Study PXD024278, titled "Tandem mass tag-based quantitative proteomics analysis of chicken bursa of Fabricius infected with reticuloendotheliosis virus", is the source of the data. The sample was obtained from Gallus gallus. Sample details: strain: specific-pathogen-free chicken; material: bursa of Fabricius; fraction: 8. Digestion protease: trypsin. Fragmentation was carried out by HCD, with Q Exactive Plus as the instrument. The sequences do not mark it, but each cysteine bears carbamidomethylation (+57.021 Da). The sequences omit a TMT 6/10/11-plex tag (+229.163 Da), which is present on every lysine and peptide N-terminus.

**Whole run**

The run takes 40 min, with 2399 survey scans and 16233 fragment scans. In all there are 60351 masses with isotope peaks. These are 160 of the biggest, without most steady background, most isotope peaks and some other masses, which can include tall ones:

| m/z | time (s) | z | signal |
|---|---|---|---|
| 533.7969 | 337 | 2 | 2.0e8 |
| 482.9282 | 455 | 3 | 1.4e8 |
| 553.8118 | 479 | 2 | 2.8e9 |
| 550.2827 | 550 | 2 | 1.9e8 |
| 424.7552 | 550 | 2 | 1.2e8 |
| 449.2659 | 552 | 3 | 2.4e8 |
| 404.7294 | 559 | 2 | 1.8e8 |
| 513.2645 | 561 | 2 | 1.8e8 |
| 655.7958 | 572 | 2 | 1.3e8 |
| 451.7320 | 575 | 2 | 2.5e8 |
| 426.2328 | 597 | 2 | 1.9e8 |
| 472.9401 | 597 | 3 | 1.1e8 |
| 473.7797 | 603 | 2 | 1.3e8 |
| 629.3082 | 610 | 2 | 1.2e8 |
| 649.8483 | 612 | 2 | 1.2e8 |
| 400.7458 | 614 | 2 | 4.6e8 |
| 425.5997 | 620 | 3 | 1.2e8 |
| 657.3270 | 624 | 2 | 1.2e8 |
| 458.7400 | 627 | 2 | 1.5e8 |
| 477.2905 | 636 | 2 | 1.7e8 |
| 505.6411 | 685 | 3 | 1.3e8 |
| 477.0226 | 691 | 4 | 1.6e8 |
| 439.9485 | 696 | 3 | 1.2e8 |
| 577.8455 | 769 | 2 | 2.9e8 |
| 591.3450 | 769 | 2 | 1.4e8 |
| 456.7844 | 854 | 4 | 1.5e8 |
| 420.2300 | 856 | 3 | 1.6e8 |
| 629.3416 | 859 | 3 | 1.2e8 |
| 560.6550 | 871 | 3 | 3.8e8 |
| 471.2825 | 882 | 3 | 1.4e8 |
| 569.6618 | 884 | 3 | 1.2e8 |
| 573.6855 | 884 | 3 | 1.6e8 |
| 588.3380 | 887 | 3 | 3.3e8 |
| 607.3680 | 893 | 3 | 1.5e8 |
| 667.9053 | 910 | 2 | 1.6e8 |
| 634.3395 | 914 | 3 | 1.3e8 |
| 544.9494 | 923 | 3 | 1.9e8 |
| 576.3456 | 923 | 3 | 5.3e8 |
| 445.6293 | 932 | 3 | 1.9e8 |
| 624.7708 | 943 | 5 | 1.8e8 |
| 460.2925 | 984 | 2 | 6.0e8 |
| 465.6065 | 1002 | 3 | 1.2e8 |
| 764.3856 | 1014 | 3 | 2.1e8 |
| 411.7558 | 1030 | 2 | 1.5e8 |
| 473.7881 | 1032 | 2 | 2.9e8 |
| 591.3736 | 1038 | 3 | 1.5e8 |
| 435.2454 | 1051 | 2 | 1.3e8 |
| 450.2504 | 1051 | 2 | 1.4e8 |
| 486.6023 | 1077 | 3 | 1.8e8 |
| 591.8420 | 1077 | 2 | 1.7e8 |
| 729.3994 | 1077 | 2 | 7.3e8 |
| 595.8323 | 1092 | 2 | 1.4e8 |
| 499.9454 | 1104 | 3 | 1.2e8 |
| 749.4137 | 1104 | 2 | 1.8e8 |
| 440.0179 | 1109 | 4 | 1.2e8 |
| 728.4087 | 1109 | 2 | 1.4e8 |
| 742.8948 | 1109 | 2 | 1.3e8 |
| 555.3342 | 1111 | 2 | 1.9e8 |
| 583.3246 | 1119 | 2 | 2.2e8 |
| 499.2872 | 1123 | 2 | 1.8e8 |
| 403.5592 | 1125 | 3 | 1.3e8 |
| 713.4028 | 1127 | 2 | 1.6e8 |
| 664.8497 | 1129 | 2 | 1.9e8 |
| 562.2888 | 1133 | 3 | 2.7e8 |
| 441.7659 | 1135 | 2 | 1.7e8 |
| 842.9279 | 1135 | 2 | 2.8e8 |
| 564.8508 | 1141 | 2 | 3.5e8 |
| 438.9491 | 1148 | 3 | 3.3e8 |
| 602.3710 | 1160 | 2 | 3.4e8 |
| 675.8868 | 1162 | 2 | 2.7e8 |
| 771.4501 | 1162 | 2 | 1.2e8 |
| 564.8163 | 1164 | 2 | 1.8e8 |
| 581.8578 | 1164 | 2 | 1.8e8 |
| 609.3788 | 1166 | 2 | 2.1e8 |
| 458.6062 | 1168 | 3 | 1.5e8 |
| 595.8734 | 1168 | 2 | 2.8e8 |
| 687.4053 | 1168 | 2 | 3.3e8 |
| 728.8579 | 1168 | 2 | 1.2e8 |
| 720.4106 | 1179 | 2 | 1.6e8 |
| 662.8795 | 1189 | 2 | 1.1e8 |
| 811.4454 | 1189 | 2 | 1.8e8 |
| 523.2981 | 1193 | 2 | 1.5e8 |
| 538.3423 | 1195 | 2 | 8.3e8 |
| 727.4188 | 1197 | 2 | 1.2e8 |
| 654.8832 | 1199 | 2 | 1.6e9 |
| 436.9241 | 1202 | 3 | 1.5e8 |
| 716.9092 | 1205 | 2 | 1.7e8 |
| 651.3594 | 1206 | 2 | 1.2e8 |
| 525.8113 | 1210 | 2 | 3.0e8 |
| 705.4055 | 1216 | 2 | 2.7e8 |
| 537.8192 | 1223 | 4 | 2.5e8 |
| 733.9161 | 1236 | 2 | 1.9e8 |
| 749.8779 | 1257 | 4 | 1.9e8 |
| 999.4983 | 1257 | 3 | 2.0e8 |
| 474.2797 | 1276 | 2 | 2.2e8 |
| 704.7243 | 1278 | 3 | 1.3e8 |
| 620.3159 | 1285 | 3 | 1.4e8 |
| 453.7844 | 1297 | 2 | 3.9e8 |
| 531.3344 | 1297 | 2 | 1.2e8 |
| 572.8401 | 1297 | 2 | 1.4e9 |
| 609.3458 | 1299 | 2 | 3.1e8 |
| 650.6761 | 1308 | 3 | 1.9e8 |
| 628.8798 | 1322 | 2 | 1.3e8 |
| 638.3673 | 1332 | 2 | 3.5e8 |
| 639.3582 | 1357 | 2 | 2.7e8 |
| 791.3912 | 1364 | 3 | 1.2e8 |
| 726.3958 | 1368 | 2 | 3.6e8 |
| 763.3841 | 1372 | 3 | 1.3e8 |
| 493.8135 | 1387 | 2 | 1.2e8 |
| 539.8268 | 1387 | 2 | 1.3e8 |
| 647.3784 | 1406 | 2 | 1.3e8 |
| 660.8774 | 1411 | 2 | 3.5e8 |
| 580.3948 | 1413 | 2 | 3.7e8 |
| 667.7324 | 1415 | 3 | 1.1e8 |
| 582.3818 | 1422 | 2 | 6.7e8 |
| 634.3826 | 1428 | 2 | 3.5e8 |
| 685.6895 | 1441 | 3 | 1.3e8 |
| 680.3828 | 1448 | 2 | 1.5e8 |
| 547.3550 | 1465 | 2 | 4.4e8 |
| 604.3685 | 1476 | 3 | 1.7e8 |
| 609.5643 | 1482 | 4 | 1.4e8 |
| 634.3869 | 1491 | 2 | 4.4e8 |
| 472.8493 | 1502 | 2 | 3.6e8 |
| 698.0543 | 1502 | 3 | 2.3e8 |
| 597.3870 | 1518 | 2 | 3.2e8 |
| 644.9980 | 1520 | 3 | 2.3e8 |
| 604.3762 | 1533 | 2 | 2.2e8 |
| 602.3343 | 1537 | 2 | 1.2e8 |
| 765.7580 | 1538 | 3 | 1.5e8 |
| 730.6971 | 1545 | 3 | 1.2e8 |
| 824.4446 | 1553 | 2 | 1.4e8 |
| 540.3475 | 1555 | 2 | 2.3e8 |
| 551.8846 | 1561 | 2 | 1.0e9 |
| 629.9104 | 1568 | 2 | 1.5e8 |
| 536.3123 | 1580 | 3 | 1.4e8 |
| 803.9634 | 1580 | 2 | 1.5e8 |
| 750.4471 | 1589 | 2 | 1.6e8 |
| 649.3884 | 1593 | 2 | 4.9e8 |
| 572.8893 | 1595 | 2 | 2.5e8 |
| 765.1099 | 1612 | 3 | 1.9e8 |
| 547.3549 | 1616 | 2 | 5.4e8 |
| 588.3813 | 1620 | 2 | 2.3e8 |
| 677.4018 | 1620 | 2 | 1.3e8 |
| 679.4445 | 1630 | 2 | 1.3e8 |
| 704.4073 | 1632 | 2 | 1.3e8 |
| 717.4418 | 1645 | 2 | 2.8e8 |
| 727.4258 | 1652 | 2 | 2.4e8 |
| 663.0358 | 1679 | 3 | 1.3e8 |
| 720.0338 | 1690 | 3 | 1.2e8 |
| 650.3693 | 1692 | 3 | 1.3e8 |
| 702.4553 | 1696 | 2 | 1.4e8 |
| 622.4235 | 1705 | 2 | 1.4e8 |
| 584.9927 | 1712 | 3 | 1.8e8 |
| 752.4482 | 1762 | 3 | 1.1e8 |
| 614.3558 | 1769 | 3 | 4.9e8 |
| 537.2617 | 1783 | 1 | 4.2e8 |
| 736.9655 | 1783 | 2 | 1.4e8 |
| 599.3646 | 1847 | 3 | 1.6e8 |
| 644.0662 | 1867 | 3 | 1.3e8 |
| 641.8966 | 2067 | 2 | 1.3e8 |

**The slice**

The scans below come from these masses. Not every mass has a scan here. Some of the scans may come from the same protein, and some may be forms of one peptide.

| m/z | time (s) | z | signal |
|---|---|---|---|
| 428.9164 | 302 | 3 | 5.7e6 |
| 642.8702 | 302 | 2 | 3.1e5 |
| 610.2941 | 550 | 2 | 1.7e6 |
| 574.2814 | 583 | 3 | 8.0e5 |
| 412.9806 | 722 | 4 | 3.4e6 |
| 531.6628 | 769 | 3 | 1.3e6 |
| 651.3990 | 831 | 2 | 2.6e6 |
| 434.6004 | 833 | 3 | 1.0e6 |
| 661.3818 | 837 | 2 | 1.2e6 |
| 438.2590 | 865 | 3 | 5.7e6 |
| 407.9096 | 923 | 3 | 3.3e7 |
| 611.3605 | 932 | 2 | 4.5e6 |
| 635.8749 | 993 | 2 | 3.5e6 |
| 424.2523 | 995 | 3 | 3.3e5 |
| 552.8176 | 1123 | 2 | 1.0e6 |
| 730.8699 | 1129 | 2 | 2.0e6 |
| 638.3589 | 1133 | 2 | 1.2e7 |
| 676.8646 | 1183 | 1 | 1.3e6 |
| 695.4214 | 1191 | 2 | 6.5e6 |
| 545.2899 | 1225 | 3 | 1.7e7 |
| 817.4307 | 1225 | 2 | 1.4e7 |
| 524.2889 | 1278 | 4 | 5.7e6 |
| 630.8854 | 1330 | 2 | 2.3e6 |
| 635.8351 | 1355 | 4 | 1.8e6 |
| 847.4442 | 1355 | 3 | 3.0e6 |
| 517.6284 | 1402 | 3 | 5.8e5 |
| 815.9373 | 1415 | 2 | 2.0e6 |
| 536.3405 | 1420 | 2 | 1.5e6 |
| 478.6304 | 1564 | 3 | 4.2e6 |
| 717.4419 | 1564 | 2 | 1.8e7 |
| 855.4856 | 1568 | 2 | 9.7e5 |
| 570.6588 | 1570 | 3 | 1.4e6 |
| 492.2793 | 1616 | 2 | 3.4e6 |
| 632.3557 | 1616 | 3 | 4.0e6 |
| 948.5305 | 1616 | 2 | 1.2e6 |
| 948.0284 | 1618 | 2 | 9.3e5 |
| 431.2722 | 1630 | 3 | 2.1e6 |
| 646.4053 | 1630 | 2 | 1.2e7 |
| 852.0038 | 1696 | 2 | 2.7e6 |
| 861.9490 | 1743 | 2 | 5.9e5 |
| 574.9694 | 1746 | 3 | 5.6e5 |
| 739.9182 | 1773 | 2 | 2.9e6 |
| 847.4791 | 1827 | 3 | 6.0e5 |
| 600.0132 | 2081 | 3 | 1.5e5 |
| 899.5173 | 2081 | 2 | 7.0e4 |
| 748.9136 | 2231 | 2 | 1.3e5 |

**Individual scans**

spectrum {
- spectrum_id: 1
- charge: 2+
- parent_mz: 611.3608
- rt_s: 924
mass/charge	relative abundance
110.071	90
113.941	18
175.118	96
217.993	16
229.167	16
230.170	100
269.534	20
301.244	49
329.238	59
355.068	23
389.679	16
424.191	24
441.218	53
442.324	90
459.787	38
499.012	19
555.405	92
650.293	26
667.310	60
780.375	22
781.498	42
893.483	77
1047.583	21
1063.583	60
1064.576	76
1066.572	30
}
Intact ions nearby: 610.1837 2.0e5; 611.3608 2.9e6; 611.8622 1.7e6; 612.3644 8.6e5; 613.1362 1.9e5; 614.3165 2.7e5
Hits:
- VLIPEHER (99%)
Protein: Prolyl endopeptidase (PREP, A0A8V0YJW4)
Annotation: [(110.071, "Imm-H"), (175.118, "y1"), (230.170, "intact tag"), (301.244, "a1"), (329.238, "b1"), (424.191, "y3-NH3"), (441.218, "y3"), (442.324, "b2"), (459.787, "b6^2+"), (555.405, "b3"), (650.293, "y5-NH3"), (667.310, "y5"), (781.498, "b5"), (893.483, "y7"), (1047.583, "b7")]

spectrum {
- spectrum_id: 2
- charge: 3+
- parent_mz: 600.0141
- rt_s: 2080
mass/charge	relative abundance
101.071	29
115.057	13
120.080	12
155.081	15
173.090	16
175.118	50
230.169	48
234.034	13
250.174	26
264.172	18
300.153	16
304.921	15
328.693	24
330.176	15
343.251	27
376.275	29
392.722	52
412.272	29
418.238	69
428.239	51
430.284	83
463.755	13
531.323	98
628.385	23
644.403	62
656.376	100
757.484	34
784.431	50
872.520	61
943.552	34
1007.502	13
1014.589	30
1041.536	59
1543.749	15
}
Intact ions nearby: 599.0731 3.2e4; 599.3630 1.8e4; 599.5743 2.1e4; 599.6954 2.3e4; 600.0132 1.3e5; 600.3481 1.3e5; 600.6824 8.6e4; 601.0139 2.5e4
Hits:
- LSPEQAADLLLATAR (99%)
Protein: Protein PAT1 homolog 1 (PATL1, A0A8V0ZKB8)
Annotation: [(101.071, "Imm-Q"), (155.081, "int. AT-H2O"), (173.090, "int. AT"), (175.118, "y1"), (230.169, "intact tag"), (300.153, "int. ADL"), (330.176, "y3-NH3"), (343.251, "b1"), (412.272, "b2-H2O"), (418.238, "y4"), (430.284, "b2"), (531.323, "y5"), (628.385, "a4"), (644.403, "y6"), (656.376, "b4"), (757.484, "y7"), (784.431, "b5"), (872.520, "y8"), (943.552, "y9"), (1014.589, "y10"), (1041.536, "b8")]

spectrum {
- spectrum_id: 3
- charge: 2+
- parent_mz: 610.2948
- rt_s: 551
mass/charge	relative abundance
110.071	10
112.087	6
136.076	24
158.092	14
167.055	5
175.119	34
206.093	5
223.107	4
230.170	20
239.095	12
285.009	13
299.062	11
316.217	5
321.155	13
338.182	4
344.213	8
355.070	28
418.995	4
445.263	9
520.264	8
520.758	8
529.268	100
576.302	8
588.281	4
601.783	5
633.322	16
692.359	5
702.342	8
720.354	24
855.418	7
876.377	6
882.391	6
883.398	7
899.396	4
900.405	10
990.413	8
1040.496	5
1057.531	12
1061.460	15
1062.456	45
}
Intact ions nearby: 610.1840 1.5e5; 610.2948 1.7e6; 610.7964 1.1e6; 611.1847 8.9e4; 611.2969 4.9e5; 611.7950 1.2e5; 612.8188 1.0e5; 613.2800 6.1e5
Hits: not identified

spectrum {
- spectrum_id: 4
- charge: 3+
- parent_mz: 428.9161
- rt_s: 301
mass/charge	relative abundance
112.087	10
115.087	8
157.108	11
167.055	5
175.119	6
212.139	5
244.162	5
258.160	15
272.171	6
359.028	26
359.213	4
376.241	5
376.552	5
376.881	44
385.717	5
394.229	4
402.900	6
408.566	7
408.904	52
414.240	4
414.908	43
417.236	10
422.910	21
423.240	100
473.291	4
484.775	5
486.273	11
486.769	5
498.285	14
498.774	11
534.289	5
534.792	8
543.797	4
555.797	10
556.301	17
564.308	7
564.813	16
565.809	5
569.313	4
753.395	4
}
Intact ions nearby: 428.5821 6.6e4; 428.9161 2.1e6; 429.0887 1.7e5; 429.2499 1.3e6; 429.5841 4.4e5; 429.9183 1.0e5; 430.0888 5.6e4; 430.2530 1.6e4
Hits:
- ERSARSPPR (98%)
Protein: DnaJ heat shock protein family (Hsp40) member C14 (DNAJC14, A0A8V1A5T7)
Annotation: [(112.087, "Imm-R-NH3"), (157.108, "y1-H2O"), (175.119, "y1"), (258.160, "b2^2+"), (272.171, "y2"), (359.213, "b1"), (385.717, "y7^2+"), (422.910, "prec-H2O^3+"), (423.240, "prec-NH3^3+"), (498.285, "b2-NH3"), (498.774, "b7-NH3^2+"), (753.395, "y7-NH3")]

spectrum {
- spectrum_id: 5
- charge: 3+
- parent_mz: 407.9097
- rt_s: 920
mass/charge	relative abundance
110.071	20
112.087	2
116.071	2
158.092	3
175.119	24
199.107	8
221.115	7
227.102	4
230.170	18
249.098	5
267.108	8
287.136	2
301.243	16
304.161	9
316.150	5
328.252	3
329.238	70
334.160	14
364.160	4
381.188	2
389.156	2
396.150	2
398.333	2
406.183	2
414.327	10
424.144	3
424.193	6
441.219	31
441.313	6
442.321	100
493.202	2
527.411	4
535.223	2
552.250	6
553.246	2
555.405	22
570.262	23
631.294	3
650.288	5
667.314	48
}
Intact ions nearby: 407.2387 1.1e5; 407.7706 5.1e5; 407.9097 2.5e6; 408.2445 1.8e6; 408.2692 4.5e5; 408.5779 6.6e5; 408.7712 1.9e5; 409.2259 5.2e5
The same neutral mass as scan 1, in a different charge state and at about the same time. Recurring here: that scan's b1, b2, b3, y1, y3 and y5.
Hits:
- VLIPEHER (99%)
Protein: Prolyl endopeptidase (PREP, A0A8V0YJW4)
Annotation: [(110.071, "Imm-H"), (112.087, "Imm-R-NH3"), (158.092, "y1-NH3"), (175.119, "y1"), (199.107, "int. PE-CO"), (221.115, "y3^2+"), (227.102, "int. PE"), (230.170, "intact tag"), (249.098, "int. EH-H2O"), (267.108, "int. EH"), (287.136, "y2-NH3"), (301.243, "a1"), (304.161, "y2"), (329.238, "b1"), (334.160, "y5^2+"), (364.160, "int. PEH"), (396.150, "int. EHE"), (414.327, "a2"), (424.193, "y3-NH3"), (441.219, "y3"), (442.321, "b2"), (493.202, "int. PEHE"), (527.411, "a3"), (552.250, "y4-H2O"), (555.405, "b3"), (570.262, "y4"), (650.288, "y5-NH3"), (667.314, "y5")]

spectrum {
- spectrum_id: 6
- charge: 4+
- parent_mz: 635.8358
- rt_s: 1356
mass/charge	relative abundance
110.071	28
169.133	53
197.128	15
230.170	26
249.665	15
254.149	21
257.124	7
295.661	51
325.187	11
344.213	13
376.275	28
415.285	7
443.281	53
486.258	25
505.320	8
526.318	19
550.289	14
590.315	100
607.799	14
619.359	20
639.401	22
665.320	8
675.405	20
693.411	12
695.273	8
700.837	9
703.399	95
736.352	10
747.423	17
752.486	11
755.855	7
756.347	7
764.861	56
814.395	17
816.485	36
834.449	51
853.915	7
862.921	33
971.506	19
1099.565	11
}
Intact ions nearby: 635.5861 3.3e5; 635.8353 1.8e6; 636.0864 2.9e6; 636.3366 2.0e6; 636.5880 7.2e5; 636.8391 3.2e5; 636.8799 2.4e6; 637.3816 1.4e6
Hits:
- NVM[Oxidation]LLPVGAADDGAHSQNEK (99%)
Protein: Cytosolic non-specific dipeptidase (RCJMB04_4l9, Q5ZLV5)
Annotation: [(110.071, "Imm-H"), (169.133, "int. PV-CO"), (197.128, "int. PV"), (230.170, "intact tag"), (254.149, "int. PVG"), (325.187, "int. PVGA"), (344.213, "b1"), (376.275, "y1"), (415.285, "a2"), (443.281, "b2"), (486.258, "y6^2+"), (505.320, "y2"), (526.318, "b3-CH4SO"), (550.289, "y8^2+"), (590.315, "b3"), (607.799, "y9^2+"), (619.359, "y3"), (639.401, "b4-CH4SO"), (665.320, "y10^2+"), (675.405, "a4"), (700.837, "y11^2+"), (703.399, "b4"), (736.352, "y12^2+"), (747.423, "y4"), (752.486, "b5-CH4SO"), (755.855, "y13-H2O^2+"), (756.347, "y13-NH3^2+"), (764.861, "y13^2+"), (814.395, "y14^2+"), (816.485, "b5"), (834.449, "y5"), (853.915, "y15-H2O^2+"), (862.921, "y15^2+"), (971.506, "y6"), (1099.565, "y8")]

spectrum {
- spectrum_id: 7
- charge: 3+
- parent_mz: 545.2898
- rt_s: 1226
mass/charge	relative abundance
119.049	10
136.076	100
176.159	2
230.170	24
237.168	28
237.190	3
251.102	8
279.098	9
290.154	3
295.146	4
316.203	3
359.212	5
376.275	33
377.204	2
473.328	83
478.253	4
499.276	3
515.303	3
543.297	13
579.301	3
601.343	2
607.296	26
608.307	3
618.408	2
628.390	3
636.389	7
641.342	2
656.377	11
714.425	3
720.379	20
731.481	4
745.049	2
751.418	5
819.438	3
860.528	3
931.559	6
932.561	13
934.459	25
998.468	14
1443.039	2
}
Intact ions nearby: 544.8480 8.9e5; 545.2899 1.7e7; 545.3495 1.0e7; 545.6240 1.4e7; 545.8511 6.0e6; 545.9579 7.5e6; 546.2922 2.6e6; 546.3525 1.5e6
Hits:
- M[Oxidation]TELYDYPK (99%)
Protein: Prolyl endopeptidase (PREP, A0A8V0YJW4)
Annotation: [(136.076, "Imm-Y"), (230.170, "intact tag"), (237.168, "y2^2+"), (251.102, "int. YD-CO"), (279.098, "int. YD"), (376.275, "y1"), (377.204, "b1"), (473.328, "y2"), (478.253, "b2"), (543.297, "b3-CH4SO"), (579.301, "a3"), (607.296, "b3"), (636.389, "y3"), (656.377, "b4-CH4SO"), (720.379, "b4"), (751.418, "y4"), (819.438, "b5-CH4SO"), (998.468, "b6")]

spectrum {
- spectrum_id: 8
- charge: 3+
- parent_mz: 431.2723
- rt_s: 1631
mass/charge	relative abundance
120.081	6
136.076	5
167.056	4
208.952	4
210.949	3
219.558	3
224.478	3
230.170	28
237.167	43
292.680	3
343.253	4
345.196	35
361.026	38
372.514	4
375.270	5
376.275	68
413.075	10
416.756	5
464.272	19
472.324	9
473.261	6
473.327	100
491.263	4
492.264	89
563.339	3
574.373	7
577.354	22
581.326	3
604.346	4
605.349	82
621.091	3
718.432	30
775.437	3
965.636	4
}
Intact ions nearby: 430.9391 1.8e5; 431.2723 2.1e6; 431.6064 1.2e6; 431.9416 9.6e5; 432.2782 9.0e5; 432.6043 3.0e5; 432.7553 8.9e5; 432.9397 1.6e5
Hits:
- DFILTPK (99%)
Protein: Myosin IF (MYO1F, A0A8V1A9E3)
Annotation: [(120.081, "Imm-F"), (230.170, "intact tag"), (237.167, "y2^2+"), (345.196, "b1"), (376.275, "y1"), (464.272, "a2"), (473.327, "y2"), (492.264, "b2"), (574.373, "y3"), (577.354, "a3"), (605.349, "b3"), (718.432, "b4")]

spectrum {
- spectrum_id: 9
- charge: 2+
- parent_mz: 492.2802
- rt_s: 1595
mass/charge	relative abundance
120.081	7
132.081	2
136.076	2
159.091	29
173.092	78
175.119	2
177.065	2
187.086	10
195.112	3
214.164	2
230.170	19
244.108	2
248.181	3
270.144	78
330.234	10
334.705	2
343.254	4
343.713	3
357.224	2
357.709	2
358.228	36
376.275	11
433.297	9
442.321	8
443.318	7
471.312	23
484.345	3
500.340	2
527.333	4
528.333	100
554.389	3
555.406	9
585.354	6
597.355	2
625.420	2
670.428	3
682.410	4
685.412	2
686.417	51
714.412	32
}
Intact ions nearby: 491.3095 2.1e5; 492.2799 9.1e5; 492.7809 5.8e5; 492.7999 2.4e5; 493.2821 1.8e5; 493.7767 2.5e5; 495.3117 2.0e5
Hits:
- QLGWPPG (50%)
Protein: Histidine triad nucleotide binding protein 1 (HINT1, A0A8V0YBC1), if the peptide is right
Annotation: [(159.091, "Imm-W"), (173.092, "y2"), (195.112, "int. PP"), (230.170, "intact tag"), (244.108, "int. GW"), (270.144, "y3"), (330.234, "a1"), (358.228, "b1"), (443.318, "a2"), (471.312, "b2"), (500.340, "a3"), (528.333, "b3"), (686.417, "a4"), (714.412, "b4")]

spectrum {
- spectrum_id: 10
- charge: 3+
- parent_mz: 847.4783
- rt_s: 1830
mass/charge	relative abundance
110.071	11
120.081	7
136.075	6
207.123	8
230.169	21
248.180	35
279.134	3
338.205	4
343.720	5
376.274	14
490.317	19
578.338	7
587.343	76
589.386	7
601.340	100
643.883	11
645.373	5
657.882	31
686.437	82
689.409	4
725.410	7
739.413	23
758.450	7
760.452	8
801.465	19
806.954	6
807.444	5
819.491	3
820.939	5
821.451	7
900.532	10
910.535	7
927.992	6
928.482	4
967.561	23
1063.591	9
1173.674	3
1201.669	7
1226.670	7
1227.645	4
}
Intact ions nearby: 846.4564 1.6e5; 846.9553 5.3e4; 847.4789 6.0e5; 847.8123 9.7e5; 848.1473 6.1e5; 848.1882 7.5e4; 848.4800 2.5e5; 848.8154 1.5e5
Hits:
- Q[Ammonia-loss]LLLTEGPHLYYVDPVNK (65%)
Protein: 3-phosphoinositide-dependent protein kinase 1 (PDPK1, A0A8V0Z6Y0), if the peptide is right
Annotation: [(110.071, "Imm-H"), (136.075, "Imm-Y"), (230.169, "intact tag"), (343.720, "y4^2+"), (376.274, "y1"), (490.317, "y2"), (589.386, "y3"), (601.340, "b9^2+"), (657.882, "b10^2+"), (686.437, "y4"), (739.413, "b11^2+"), (801.465, "y5"), (820.939, "b12^2+"), (900.532, "y6"), (910.535, "b6"), (927.992, "b14^2+"), (967.561, "b7"), (1063.591, "y7"), (1173.674, "a9"), (1201.669, "b9")]

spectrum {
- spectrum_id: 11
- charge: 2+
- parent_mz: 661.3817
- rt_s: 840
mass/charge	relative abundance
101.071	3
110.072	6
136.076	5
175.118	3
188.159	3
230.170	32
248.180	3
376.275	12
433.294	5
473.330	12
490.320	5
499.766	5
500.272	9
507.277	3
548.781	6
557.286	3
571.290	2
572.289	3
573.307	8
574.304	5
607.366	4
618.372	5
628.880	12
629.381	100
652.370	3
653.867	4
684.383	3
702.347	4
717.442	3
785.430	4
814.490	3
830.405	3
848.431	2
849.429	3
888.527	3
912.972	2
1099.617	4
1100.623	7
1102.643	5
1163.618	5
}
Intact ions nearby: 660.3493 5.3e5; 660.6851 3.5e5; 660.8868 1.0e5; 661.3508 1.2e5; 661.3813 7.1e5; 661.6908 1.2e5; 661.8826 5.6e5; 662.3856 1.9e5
Hits:
- GM[Oxidation]GGLSTPK (45%)
Protein: Glutaryl-CoA dehydrogenase, mitochondrial (GCDH, A0A8V0X9H4), if the peptide is right
Annotation: [(230.170, "intact tag"), (376.275, "y1"), (473.330, "y2"), (629.381, "prec-CH4SO^2+"), (652.370, "prec-H2O^2+"), (684.383, "b6-CH4SO"), (785.430, "b7-CH4SO"), (814.490, "y6-NH3"), (849.429, "b7"), (888.527, "y7")]

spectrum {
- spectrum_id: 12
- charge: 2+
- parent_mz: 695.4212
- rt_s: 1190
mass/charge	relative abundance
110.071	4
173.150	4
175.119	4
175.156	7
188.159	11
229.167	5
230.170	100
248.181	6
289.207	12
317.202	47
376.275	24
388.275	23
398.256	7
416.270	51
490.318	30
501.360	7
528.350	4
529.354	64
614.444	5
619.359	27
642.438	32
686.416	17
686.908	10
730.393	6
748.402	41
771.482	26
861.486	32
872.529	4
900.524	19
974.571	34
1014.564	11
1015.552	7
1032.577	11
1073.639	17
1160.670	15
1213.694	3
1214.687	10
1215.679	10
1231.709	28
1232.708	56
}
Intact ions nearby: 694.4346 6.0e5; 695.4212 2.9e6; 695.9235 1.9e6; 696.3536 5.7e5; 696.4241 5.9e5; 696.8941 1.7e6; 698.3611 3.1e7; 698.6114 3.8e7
Hits:
- SVLIEENK (99%)
Protein: Multimerin 2 (MMRN2, A0A8V0YE35)
Annotation: [(230.170, "intact tag"), (289.207, "a1"), (317.202, "b1"), (376.275, "y1"), (388.275, "a2"), (398.256, "b2-H2O"), (416.270, "b2"), (490.318, "y2"), (501.360, "a3"), (529.354, "b3"), (614.444, "a4"), (619.359, "y3"), (642.438, "b4"), (686.416, "prec-H2O^2+"), (686.908, "prec-NH3^2+"), (730.393, "y4-H2O"), (748.402, "y4"), (771.482, "b5"), (861.486, "y5"), (872.529, "a6"), (900.524, "b6"), (974.571, "y6"), (1014.564, "b7"), (1073.639, "y7")]

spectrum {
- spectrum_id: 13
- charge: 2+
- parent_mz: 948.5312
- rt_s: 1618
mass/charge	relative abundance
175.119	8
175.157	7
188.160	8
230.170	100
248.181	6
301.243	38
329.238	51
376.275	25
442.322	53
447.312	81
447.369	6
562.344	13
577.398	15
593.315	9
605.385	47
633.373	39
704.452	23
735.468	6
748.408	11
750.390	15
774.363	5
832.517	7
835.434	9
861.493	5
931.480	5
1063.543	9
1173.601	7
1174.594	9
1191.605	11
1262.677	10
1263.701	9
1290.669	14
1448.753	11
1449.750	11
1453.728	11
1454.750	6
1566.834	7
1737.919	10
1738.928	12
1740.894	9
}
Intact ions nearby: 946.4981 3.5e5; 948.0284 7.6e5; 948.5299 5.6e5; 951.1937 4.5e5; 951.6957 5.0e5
Hits:
- VLYVQDSLDADAK isolated at M+1 (99%)
Protein: Prolyl endopeptidase (PREP, A0A8V0YJW4)
Annotation: [(230.170, "intact tag"), (301.243, "a1"), (329.238, "b1"), (376.275, "y1"), (442.322, "b2"), (447.312, "y2"), (562.344, "y3"), (577.398, "a3"), (605.385, "b3"), (633.373, "y4"), (704.452, "b4"), (748.408, "y5"), (832.517, "b5"), (861.493, "y6"), (931.480, "y7-NH3"), (1063.543, "y8"), (1173.601, "y9-H2O"), (1174.594, "y9-NH3"), (1191.605, "y9"), (1262.677, "b9"), (1290.669, "y10"), (1448.753, "b11"), (1449.750, "b11 isotope"), (1453.728, "y11"), (1566.834, "y12")]

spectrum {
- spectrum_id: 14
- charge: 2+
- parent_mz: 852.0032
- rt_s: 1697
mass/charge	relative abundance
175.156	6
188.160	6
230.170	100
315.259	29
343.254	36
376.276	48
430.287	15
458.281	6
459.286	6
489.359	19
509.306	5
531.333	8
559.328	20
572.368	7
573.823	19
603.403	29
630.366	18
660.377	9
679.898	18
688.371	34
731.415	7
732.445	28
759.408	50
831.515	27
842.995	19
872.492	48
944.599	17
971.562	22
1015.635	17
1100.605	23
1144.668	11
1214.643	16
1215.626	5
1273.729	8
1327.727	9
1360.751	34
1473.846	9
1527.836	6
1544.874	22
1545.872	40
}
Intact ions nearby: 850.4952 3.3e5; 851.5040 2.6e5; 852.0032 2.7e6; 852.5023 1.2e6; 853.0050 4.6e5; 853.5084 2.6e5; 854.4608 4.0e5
Hits:
- ISEEAIVENLK (99%)
Protein: Myosin IF (MYO1F, A0A8V1A9E3)
Annotation: [(230.170, "intact tag"), (315.259, "a1"), (343.254, "b1"), (376.276, "y1"), (430.287, "b2"), (489.359, "y2"), (531.333, "a3"), (559.328, "b3"), (603.403, "y3"), (660.377, "a4"), (688.371, "b4"), (731.415, "a5"), (732.445, "y4"), (759.408, "b5"), (831.515, "y5"), (842.995, "prec-H2O^2+"), (872.492, "b6"), (944.599, "y6"), (971.562, "b7"), (1015.635, "y7"), (1100.605, "b8"), (1144.668, "y8"), (1214.643, "b9"), (1273.729, "y9"), (1327.727, "b10"), (1360.751, "y10")]

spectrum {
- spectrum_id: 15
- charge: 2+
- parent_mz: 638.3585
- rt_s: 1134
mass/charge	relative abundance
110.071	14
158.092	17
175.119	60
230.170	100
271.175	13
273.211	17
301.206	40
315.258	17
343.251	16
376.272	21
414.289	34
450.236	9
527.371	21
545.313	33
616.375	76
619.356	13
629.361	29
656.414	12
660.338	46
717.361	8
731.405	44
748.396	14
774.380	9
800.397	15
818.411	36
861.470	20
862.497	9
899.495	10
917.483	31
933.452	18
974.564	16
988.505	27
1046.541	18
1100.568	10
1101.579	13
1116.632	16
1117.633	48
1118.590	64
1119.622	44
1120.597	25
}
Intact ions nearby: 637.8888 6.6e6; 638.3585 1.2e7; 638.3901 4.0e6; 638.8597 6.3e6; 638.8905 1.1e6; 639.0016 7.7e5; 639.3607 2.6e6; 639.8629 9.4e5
Hits:
- LSDDGTVALR (99%)
Protein: Prolyl endopeptidase (PREP, A0A8V0YJW4)
Annotation: [(158.092, "y1-NH3"), (175.119, "y1"), (230.170, "intact tag"), (271.175, "y2-NH3"), (315.258, "a1"), (343.251, "b1"), (545.313, "b3"), (616.375, "y6"), (629.361, "prec-H2O^2+"), (660.338, "b4"), (717.361, "b5"), (731.405, "y7"), (800.397, "b6-H2O"), (818.411, "b6"), (917.483, "b7"), (933.452, "y9"), (988.505, "b8"), (1101.579, "b9")]

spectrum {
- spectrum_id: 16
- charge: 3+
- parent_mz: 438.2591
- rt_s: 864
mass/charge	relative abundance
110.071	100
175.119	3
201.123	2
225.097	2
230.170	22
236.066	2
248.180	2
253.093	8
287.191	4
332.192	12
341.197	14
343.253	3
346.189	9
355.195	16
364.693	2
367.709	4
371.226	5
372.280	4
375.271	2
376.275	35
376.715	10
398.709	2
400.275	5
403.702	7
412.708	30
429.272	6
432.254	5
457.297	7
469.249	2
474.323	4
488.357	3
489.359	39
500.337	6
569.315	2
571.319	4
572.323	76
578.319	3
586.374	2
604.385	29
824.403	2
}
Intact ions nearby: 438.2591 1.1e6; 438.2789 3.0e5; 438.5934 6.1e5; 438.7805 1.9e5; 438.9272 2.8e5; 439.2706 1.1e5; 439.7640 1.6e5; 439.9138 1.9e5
Hits:
- GLGDHDLK (99%)
Protein: Protein phosphatase, Mg2+/Mn2+ dependent 1H (PPM1H, A0A8V0YLA3)
Annotation: [(110.071, "Imm-H"), (225.097, "int. DH-CO"), (230.170, "intact tag"), (253.093, "int. DH"), (287.191, "b1"), (346.189, "b5-H2O^2+"), (355.195, "b5^2+"), (371.226, "y4^2+"), (372.280, "a2"), (376.275, "y1"), (400.275, "b2"), (403.702, "b6-H2O^2+"), (412.708, "b6^2+"), (432.254, "prec-H2O^3+"), (457.297, "b3"), (469.249, "b7^2+"), (489.359, "y2"), (572.323, "b4"), (586.374, "y3-H2O"), (604.385, "y3"), (824.403, "b6")]

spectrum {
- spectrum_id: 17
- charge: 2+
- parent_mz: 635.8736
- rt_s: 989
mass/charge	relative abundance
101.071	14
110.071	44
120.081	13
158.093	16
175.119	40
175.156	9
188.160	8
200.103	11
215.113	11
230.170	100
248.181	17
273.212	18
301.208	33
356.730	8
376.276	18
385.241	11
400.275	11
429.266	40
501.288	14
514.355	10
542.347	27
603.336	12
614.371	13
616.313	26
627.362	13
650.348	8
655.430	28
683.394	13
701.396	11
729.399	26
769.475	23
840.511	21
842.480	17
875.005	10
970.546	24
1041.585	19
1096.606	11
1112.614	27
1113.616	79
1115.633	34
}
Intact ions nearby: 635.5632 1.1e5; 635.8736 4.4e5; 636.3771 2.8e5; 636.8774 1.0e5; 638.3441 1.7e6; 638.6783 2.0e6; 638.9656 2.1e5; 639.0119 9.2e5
Hits:
- AQLLGGAQAGR (99%)
Protein: Protein PAT1 homolog 1 (PATL1, A0A8V0ZKB8)
Annotation: [(101.071, "Imm-Q"), (158.093, "y1-NH3"), (175.119, "y1"), (200.103, "int. AQ"), (215.113, "y2-NH3"), (230.170, "intact tag"), (273.212, "a1"), (301.208, "b1"), (429.266, "b2"), (514.355, "a3"), (542.347, "b3"), (616.313, "y7"), (627.362, "prec-NH3^2+"), (655.430, "b4"), (729.399, "y8"), (769.475, "b6"), (840.511, "b7"), (842.480, "y9"), (970.546, "y10")]

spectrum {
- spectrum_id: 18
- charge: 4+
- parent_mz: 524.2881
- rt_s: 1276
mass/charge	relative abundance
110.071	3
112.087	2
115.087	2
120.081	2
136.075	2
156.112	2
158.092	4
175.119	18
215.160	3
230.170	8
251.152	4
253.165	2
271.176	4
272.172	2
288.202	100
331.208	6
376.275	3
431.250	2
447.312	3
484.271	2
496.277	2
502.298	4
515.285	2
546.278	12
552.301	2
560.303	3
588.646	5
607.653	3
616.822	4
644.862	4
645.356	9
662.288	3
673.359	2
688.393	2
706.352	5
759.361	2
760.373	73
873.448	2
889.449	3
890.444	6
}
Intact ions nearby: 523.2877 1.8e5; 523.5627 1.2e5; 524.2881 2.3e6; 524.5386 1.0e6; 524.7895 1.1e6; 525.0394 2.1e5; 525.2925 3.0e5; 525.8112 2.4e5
Hits:
- RDFTLEQLRPYDGVR (99%)
Protein: Membrane-associated progesterone receptor component 1 (PGRMC1, Q5ZKN2)
Annotation: [(112.087, "Imm-R-NH3"), (120.081, "Imm-F"), (136.075, "Imm-Y"), (158.092, "y1-NH3"), (175.119, "y1"), (230.170, "intact tag"), (251.152, "b2^2+"), (331.208, "y3"), (484.271, "b2-NH3"), (496.277, "b6^2+"), (552.301, "y9^2+"), (560.303, "b7^2+"), (588.646, "b12^3+"), (607.653, "b13^3+"), (616.822, "y10^2+"), (673.359, "y11^2+"), (706.352, "y6")]

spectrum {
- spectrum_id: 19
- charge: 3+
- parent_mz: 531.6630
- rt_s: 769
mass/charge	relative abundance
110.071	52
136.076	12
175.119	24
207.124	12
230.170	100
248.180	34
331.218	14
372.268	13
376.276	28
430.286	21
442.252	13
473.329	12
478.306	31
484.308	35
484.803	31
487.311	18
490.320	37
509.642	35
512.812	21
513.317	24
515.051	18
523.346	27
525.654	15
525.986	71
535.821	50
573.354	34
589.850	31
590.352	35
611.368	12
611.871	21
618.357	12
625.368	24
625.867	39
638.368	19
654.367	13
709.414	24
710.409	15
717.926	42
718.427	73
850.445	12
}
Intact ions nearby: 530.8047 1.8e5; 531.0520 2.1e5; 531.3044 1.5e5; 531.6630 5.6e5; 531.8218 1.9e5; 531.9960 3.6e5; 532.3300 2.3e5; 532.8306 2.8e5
Hits:
- KRPDDFK (65%)
Protein: 3-phosphoinositide-dependent protein kinase 1 (PDPK1, A0A8V0Z6Y0), if the peptide is right
Annotation: [(230.170, "intact tag"), (372.268, "b2^2+"), (376.276, "y1"), (478.306, "b4^2+"), (523.346, "y2"), (525.654, "prec-H2O^3+"), (525.986, "prec-NH3^3+"), (535.821, "b5^2+"), (638.368, "y3"), (850.445, "y5")]

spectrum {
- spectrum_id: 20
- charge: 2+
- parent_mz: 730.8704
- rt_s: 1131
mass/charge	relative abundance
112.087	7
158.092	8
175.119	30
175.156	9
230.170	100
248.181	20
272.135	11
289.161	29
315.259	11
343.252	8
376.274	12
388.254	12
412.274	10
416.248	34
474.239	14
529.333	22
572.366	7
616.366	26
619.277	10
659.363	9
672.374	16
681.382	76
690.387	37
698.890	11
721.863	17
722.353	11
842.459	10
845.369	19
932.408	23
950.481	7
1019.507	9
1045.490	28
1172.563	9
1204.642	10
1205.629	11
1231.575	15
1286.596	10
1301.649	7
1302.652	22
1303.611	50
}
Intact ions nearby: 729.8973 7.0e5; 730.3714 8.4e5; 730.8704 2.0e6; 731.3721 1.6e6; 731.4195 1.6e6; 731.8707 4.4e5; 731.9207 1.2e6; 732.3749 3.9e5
Hits:
- WLSPENSENR (99%)
Protein: Ecdysoneless cell cycle regulator (ECD, A0A8V0XZQ6)
Annotation: [(112.087, "Imm-R-NH3"), (158.092, "y1-NH3"), (175.119, "y1"), (230.170, "intact tag"), (272.135, "y2-NH3"), (289.161, "y2"), (388.254, "a1"), (416.248, "b1"), (529.333, "b2"), (616.366, "b3"), (619.277, "y5"), (721.863, "prec-H2O^2+"), (722.353, "prec-NH3^2+"), (842.459, "b5"), (845.369, "y7"), (932.408, "y8"), (1045.490, "y9"), (1172.563, "b8")]

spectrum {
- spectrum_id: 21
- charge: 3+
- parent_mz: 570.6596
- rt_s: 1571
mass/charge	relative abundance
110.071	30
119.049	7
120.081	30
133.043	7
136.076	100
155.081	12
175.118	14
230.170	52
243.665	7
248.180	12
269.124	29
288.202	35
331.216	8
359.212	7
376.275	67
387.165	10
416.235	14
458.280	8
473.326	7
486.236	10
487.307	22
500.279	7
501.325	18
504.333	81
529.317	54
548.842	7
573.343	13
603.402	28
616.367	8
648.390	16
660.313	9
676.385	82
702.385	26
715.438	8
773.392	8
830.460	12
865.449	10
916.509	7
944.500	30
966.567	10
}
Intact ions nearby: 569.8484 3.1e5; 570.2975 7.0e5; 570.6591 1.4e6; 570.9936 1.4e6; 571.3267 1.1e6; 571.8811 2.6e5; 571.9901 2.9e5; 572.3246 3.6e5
Hits:
- EGLFPGNYVQK (99%)
Protein: Myosin IF (MYO1F, A0A8V1A9E3)
Annotation: [(120.081, "Imm-F"), (136.076, "Imm-Y"), (155.081, "int. PG"), (230.170, "intact tag"), (269.124, "int. PGN"), (331.216, "a1"), (359.212, "b1"), (376.275, "y1"), (416.235, "b2"), (487.307, "y2-NH3"), (501.325, "a3"), (504.333, "y2"), (529.317, "b3"), (603.402, "y3"), (648.390, "a4"), (676.385, "b4"), (830.460, "b6"), (916.509, "a7"), (944.500, "b7")]
Probable second peptide in the scan: TLEEYAICPDLR, 3+, precursor 570.30. Ions: y1 175.118, y2 288.202, y4 500.279, b3 573.343, y5 660.313, b4 702.385, y6 773.392, b5 865.449

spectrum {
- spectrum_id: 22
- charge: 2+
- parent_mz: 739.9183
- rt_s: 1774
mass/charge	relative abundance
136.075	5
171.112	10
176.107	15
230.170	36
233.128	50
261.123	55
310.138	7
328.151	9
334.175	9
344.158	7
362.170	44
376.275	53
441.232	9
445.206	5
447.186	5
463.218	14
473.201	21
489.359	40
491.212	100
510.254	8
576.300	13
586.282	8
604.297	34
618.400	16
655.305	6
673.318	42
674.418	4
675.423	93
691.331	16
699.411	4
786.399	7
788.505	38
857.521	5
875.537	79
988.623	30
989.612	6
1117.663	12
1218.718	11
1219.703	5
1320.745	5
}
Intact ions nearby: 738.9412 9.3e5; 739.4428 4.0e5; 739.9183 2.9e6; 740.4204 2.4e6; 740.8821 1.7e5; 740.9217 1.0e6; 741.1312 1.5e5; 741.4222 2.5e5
Hits:
- AM[Oxidation]ENIGELK (80%)
Protein: Probable ATP-dependent RNA helicase DDX46 (DDX46, E1BSC0), if the peptide is right
Annotation: [(230.170, "intact tag"), (376.275, "y1"), (489.359, "y2"), (618.400, "y3"), (673.318, "b4-H2O"), (675.423, "y4"), (691.331, "b4"), (786.399, "b5-H2O"), (788.505, "y5")]

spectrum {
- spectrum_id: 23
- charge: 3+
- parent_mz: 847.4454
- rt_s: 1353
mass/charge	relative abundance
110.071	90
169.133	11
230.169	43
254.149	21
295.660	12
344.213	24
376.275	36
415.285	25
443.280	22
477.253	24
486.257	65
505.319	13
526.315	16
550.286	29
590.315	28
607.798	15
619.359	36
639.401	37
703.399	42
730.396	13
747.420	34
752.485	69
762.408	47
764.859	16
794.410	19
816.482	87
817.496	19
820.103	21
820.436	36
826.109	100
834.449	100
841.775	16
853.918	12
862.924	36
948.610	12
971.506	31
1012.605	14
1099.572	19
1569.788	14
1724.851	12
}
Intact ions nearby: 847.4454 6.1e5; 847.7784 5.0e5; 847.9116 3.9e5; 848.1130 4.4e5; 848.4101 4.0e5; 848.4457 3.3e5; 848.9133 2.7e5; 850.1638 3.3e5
Same neutral mass as scan 6, at another charge and at about the same time. Recurring here: scan 6's y5, y6, y6^2+, y8, y8^2+, y9^2+, y13^2+ and y15^2+.
Hits:
- NVM[Oxidation]LLPVGAADDGAHSQNEK (99%)
Protein: Cytosolic non-specific dipeptidase (RCJMB04_4l9, Q5ZLV5)
Annotation: [(110.071, "Imm-H"), (230.169, "intact tag"), (254.149, "int. PVG"), (344.213, "b1"), (376.275, "y1"), (415.285, "a2"), (443.280, "b2"), (477.253, "y6-H2O^2+"), (486.257, "y6^2+"), (505.319, "y2"), (526.315, "b3-CH4SO"), (550.286, "y8^2+"), (590.315, "b3"), (607.798, "y9^2+"), (619.359, "y3"), (639.401, "b4-CH4SO"), (703.399, "b4"), (730.396, "y4-NH3"), (747.420, "y4"), (752.485, "b5-CH4SO"), (764.859, "y13^2+"), (816.482, "b5"), (826.109, "prec-CH4SO^3+"), (834.449, "y5"), (841.775, "prec-NH3^3+"), (853.918, "y15-H2O^2+"), (862.924, "y15^2+"), (948.610, "b7-CH4SO"), (971.506, "y6"), (1012.605, "b7"), (1099.572, "y8"), (1724.851, "y15")]

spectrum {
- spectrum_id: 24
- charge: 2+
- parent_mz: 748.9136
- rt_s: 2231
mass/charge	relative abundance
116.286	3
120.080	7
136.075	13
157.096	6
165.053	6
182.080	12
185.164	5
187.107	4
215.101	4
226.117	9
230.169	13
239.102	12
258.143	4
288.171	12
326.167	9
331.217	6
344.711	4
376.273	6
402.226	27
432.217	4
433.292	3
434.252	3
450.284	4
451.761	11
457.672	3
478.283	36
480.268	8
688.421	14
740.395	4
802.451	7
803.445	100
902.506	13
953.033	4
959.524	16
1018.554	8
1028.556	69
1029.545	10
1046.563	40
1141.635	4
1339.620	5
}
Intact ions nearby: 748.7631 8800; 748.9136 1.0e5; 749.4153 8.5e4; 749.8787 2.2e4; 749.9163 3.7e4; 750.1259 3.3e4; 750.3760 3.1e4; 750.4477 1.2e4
Hits:
- TFPLDVGSIVGY (99%)
Protein: Prolyl endopeptidase (PREP, A0A8V0YJW4)
Annotation: [(120.080, "Imm-F"), (136.075, "Imm-Y"), (157.096, "int. VG"), (182.080, "y1"), (187.107, "int. DV-CO"), (215.101, "int. DV"), (230.169, "intact tag"), (239.102, "y2"), (258.143, "int. GSI"), (326.167, "int. PLD"), (331.217, "b1"), (450.284, "a2"), (478.283, "b2"), (688.421, "b4"), (740.395, "prec-NH3^2+"), (803.445, "b5"), (902.506, "b6"), (959.524, "b7"), (1028.556, "b8-H2O"), (1046.563, "b8"), (1141.635, "b9-H2O")]

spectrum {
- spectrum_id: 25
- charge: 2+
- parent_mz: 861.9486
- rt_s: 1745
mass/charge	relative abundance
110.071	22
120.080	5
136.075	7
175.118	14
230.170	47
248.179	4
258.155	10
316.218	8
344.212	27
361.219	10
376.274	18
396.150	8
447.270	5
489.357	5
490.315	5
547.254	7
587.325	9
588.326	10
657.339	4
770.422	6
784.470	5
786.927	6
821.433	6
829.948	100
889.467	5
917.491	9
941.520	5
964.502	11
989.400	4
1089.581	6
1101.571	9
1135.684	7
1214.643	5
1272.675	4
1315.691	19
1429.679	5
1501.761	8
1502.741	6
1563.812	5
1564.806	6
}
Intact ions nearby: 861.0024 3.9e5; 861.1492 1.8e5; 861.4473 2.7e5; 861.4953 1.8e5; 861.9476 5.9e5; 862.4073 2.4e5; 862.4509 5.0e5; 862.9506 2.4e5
Hits:
- NPESLFLLEEM[Oxidation]R (90%)
Protein: Myosin IF (MYO1F, A0A8V1A9E3)
Annotation: [(120.080, "Imm-F"), (175.118, "y1"), (230.170, "intact tag"), (258.155, "y2-CH4SO"), (316.218, "a1"), (344.212, "b1"), (657.339, "b4"), (770.422, "b5"), (829.948, "prec-CH4SO^2+"), (917.491, "b6"), (1315.691, "y11-CH4SO")]

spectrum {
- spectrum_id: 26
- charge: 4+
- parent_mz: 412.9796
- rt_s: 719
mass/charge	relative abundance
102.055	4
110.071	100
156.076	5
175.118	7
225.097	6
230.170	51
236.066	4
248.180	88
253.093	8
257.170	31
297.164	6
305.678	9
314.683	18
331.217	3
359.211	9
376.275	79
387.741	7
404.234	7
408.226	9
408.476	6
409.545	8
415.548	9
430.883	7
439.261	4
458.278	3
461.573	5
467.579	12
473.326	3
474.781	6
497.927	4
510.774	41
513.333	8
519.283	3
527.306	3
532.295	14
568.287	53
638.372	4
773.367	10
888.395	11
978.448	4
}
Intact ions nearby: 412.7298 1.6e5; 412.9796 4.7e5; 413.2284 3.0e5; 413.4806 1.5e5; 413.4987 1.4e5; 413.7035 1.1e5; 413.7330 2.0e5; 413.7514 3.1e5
Hits:
- SSIEEHVVHVQR (90%)
Protein: DEP domain-containing protein 1B (DEPDC1B, Q5ZLD2)
Annotation: [(102.055, "Imm-E"), (110.071, "Imm-H"), (175.118, "y1"), (230.170, "intact tag"), (404.234, "b2"), (408.476, "prec-H2O^4+"), (638.372, "y5")]

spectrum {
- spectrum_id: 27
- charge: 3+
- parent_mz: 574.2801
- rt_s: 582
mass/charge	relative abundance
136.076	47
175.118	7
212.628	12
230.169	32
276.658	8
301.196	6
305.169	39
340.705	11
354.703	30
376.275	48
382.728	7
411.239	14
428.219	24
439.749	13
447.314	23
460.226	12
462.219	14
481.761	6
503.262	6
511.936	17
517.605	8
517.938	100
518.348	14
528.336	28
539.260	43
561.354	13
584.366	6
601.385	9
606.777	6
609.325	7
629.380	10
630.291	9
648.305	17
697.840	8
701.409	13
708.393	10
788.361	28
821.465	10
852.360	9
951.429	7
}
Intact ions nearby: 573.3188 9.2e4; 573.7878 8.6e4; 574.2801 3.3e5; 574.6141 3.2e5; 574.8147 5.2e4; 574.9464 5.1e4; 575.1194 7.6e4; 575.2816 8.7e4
Hits: none found

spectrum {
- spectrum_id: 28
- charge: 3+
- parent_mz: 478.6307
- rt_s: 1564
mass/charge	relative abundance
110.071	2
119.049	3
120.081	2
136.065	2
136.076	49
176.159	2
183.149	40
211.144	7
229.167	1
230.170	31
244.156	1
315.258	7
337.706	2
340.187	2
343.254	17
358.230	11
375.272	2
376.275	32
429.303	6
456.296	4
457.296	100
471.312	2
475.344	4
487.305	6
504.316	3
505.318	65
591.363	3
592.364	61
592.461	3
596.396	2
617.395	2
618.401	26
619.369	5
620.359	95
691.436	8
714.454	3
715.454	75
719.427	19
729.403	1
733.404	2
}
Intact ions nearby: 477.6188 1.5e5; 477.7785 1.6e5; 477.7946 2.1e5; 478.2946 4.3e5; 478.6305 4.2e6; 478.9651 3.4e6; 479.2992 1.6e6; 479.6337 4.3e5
Hits:
- LNYVPIEK (99%)
Protein: Probable ATP-dependent RNA helicase DDX46 (DDX46, E1BSC0)
Annotation: [(136.076, "Imm-Y"), (183.149, "int. PI-CO"), (211.144, "int. PI"), (230.170, "intact tag"), (244.156, "y2-H2O^2+"), (315.258, "a1"), (340.187, "int. PIE"), (343.254, "b1"), (358.230, "y4^2+"), (376.275, "y1"), (429.303, "a2"), (457.296, "b2"), (487.305, "y2-H2O"), (505.318, "y2"), (592.364, "a3"), (618.401, "y3"), (620.359, "b3"), (691.436, "a4"), (715.454, "y4"), (719.427, "b4")]

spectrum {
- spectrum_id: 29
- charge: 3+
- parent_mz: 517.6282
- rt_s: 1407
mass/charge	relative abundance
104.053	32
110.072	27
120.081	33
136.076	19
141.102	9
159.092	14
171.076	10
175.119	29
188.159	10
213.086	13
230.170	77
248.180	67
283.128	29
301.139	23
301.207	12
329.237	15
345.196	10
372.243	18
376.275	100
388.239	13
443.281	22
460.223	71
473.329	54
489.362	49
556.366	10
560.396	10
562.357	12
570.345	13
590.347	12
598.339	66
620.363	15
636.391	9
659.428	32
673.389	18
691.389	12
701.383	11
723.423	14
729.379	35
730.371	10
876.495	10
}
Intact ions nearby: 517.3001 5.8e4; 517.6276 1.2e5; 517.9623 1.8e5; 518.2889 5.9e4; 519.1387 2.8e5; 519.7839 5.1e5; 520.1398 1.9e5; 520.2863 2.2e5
Hits:
- AAPEMVSM[Oxidation]LK (99%)
Protein: Glutaryl-CoA dehydrogenase, mitochondrial (GCDH, A0A8V0X9H4)
Annotation: [(104.053, "Imm-M"), (230.170, "intact tag"), (301.207, "b1"), (372.243, "b2"), (376.275, "y1"), (489.362, "y2"), (570.345, "a4"), (598.339, "b4"), (636.391, "y3"), (659.428, "y4-CH4SO"), (701.383, "a5"), (723.423, "y4"), (729.379, "b5")]

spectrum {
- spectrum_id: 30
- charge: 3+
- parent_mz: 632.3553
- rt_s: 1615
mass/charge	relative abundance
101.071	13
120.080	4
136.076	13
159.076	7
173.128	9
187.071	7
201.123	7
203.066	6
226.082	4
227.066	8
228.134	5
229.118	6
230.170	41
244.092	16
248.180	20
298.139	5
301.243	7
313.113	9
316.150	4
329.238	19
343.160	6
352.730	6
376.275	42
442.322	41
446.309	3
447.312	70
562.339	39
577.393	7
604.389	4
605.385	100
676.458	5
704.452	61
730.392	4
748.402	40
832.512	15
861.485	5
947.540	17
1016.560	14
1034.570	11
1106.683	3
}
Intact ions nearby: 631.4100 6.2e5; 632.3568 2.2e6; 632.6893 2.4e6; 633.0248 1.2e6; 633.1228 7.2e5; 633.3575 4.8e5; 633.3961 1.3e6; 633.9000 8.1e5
Hits:
- VLYVQDSLDADAK (99%)
Protein: Prolyl endopeptidase (PREP, A0A8V0YJW4)
Annotation: [(101.071, "Imm-Q"), (136.076, "Imm-Y"), (159.076, "int. DA-CO"), (173.128, "int. SL-CO"), (187.071, "int. DA"), (201.123, "int. SL"), (203.066, "int. DS"), (228.134, "int. VQ"), (229.118, "int. LD"), (230.170, "intact tag"), (244.092, "int. QD"), (298.139, "int. DSL-H2O"), (301.243, "a1"), (316.150, "int. DSL"), (329.238, "b1"), (343.160, "int. VQD"), (376.275, "y1"), (442.322, "b2"), (447.312, "y2"), (562.339, "y3"), (577.393, "a3"), (605.385, "b3"), (676.458, "a4"), (704.452, "b4"), (730.392, "y5-H2O"), (748.402, "y5"), (832.512, "b5"), (861.485, "y6"), (947.540, "b6"), (1016.560, "b7-H2O"), (1034.570, "b7")]

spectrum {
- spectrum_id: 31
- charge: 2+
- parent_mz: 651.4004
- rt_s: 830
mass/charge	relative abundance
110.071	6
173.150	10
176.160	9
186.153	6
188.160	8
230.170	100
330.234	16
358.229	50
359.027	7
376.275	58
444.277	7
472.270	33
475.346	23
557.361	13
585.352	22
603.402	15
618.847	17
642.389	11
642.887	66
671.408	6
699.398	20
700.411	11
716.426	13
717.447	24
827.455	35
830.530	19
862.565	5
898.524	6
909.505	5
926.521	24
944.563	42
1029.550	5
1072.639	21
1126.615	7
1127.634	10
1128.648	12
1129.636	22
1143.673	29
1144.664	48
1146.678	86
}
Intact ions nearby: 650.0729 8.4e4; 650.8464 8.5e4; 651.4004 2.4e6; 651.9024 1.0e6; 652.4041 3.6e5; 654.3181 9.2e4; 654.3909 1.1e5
Hits:
- QNLNQVK (99%)
Protein: Eukaryotic translation initiation factor 3 subunit M (EIF3M, Q5ZJ64)
Annotation: [(230.170, "intact tag"), (330.234, "a1"), (358.229, "b1"), (376.275, "y1"), (444.277, "a2"), (472.270, "b2"), (475.346, "y2"), (557.361, "a3"), (585.352, "b3"), (603.402, "y3"), (642.389, "prec-H2O^2+"), (642.887, "prec-NH3^2+"), (671.408, "a4"), (699.398, "b4"), (700.411, "y4-NH3"), (717.447, "y4"), (827.455, "b5"), (830.530, "y5"), (898.524, "a6"), (909.505, "b6-NH3"), (926.521, "b6"), (944.563, "y6")]

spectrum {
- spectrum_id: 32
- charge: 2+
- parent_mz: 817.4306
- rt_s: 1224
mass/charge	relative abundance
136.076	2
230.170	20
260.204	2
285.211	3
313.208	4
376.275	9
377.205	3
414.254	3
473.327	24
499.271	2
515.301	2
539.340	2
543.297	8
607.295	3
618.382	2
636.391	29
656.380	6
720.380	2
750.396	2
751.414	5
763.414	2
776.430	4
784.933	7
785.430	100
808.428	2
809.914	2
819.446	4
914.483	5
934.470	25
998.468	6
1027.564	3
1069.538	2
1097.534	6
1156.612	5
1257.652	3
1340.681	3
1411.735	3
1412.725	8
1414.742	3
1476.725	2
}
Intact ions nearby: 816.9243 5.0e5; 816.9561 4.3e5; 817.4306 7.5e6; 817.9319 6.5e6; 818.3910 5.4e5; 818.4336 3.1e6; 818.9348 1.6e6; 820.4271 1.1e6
Same neutral mass as scan 7, in a different charge state and at about the same time. Shared peaks include scan 7's b1, b3, b4, b6, y1, y2, y3 and y4.
Hits:
- M[Oxidation]TELYDYPK (99%)
Protein: Prolyl endopeptidase (PREP, A0A8V0YJW4)
Annotation: [(136.076, "Imm-Y"), (230.170, "intact tag"), (376.275, "y1"), (377.205, "b1"), (414.254, "b2-CH4SO"), (473.327, "y2"), (543.297, "b3-CH4SO"), (607.295, "b3"), (618.382, "y3-H2O"), (636.391, "y3"), (656.380, "b4-CH4SO"), (720.380, "b4"), (751.414, "y4"), (785.430, "prec-CH4SO^2+"), (808.428, "prec-H2O^2+"), (819.446, "b5-CH4SO"), (914.483, "y5"), (934.470, "b6-CH4SO"), (998.468, "b6"), (1027.564, "y6"), (1097.534, "b7-CH4SO"), (1156.612, "y7"), (1257.652, "y8")]

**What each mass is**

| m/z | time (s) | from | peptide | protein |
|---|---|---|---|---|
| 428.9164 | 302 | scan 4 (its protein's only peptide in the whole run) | ERSARSPPR | DNAJC14 (rests on one peptide) |
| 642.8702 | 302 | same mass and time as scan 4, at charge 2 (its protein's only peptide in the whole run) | ERSARSPPR | DNAJC14 (rests on one peptide) |
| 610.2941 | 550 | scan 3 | unknown | - |
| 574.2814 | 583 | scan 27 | unknown | - |
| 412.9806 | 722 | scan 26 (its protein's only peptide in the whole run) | SSIEEHVVHVQR | DEPDC1B (rests on one peptide) |
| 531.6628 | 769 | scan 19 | KRPDDFK (uncertain) | PDPK1, if the peptide is right |
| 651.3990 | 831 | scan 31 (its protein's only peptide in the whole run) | QNLNQVK | EIF3M (rests on one peptide) |
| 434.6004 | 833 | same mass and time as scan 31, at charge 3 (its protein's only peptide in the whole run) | QNLNQVK | EIF3M (rests on one peptide) |
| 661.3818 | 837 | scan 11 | GM[Oxidation]GGLSTPK (only a guess) | GCDH, if the peptide is right |
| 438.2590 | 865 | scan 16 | GLGDHDLK | PPM1H |
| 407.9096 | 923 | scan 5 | VLIPEHER | PREP |
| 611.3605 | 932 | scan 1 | VLIPEHER | PREP |
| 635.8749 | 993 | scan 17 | AQLLGGAQAGR | PATL1 |
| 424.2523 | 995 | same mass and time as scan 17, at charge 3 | AQLLGGAQAGR | PATL1 |
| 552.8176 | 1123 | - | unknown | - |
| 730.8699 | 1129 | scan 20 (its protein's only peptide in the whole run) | WLSPENSENR | ECD (rests on one peptide) |
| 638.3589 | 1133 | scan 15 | LSDDGTVALR | PREP |
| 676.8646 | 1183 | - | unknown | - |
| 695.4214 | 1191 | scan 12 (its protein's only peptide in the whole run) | SVLIEENK | MMRN2 (rests on one peptide) |
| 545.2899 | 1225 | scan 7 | M[Oxidation]TELYDYPK | PREP |
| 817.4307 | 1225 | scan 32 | M[Oxidation]TELYDYPK | PREP |
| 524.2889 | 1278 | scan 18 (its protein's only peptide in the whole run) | RDFTLEQLRPYDGVR | PGRMC1 (rests on one peptide) |
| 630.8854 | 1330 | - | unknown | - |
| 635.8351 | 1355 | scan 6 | NVM[Oxidation]LLPVGAADDGAHSQNEK | Cytosolic non-specific dipeptidase (Q5ZLV5) |
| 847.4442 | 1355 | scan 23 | NVM[Oxidation]LLPVGAADDGAHSQNEK | Cytosolic non-specific dipeptidase (Q5ZLV5) |
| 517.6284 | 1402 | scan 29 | AAPEMVSM[Oxidation]LK | GCDH |
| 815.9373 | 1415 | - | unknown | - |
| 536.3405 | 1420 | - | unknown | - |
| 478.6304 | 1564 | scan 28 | LNYVPIEK | DDX46 |
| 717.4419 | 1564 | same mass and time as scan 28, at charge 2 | LNYVPIEK | DDX46 |
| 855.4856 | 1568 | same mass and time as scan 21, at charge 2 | EGLFPGNYVQK | MYO1F |
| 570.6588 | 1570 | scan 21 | EGLFPGNYVQK | MYO1F |
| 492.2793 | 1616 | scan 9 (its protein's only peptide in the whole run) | QLGWPPG (uncertain) | HINT1, if the peptide is right (rests on one peptide) |
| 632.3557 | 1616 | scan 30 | VLYVQDSLDADAK | PREP |
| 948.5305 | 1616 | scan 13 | VLYVQDSLDADAK isolated at M+1 | PREP |
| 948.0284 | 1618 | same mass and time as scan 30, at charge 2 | VLYVQDSLDADAK | PREP |
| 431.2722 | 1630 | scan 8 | DFILTPK | MYO1F |
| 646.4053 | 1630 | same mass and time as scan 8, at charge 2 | DFILTPK | MYO1F |
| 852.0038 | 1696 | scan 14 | ISEEAIVENLK | MYO1F |
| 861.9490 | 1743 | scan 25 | NPESLFLLEEM[Oxidation]R | MYO1F |
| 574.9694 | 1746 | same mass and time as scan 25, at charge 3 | NPESLFLLEEM[Oxidation]R | MYO1F |
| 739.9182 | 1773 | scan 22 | AM[Oxidation]ENIGELK (uncertain) | DDX46, if the peptide is right |
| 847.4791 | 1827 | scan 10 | Q[Ammonia-loss]LLLTEGPHLYYVDPVNK (uncertain) | PDPK1, if the peptide is right |
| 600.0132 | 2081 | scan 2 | LSPEQAADLLLATAR | PATL1 |
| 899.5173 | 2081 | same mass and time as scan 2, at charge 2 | LSPEQAADLLLATAR | PATL1 |
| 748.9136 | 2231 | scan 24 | TFPLDVGSIVGY | PREP |

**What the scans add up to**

- Scans 1, 5, 7, 13, 15, 24, 30 and 32: 5 peptides of Prolyl endopeptidase (PREP, A0A8V0YJW4). These scans cover residues 110-118, 151-163, 171-180, 380-387 and 426-437 of its 762 residues.
- Scans 2 and 17: 2 peptides of Protein PAT1 homolog 1 (PATL1, A0A8V0ZKB8). These scans cover residues 261-271 and 594-608 of its 754 residues.
- Scans 8, 14, 21 and 25: 4 peptides of Myosin IF (MYO1F, A0A8V1A9E3). These scans cover residues 38-48, 688-699, 791-797 and 1098-1108 of its 1109 residues.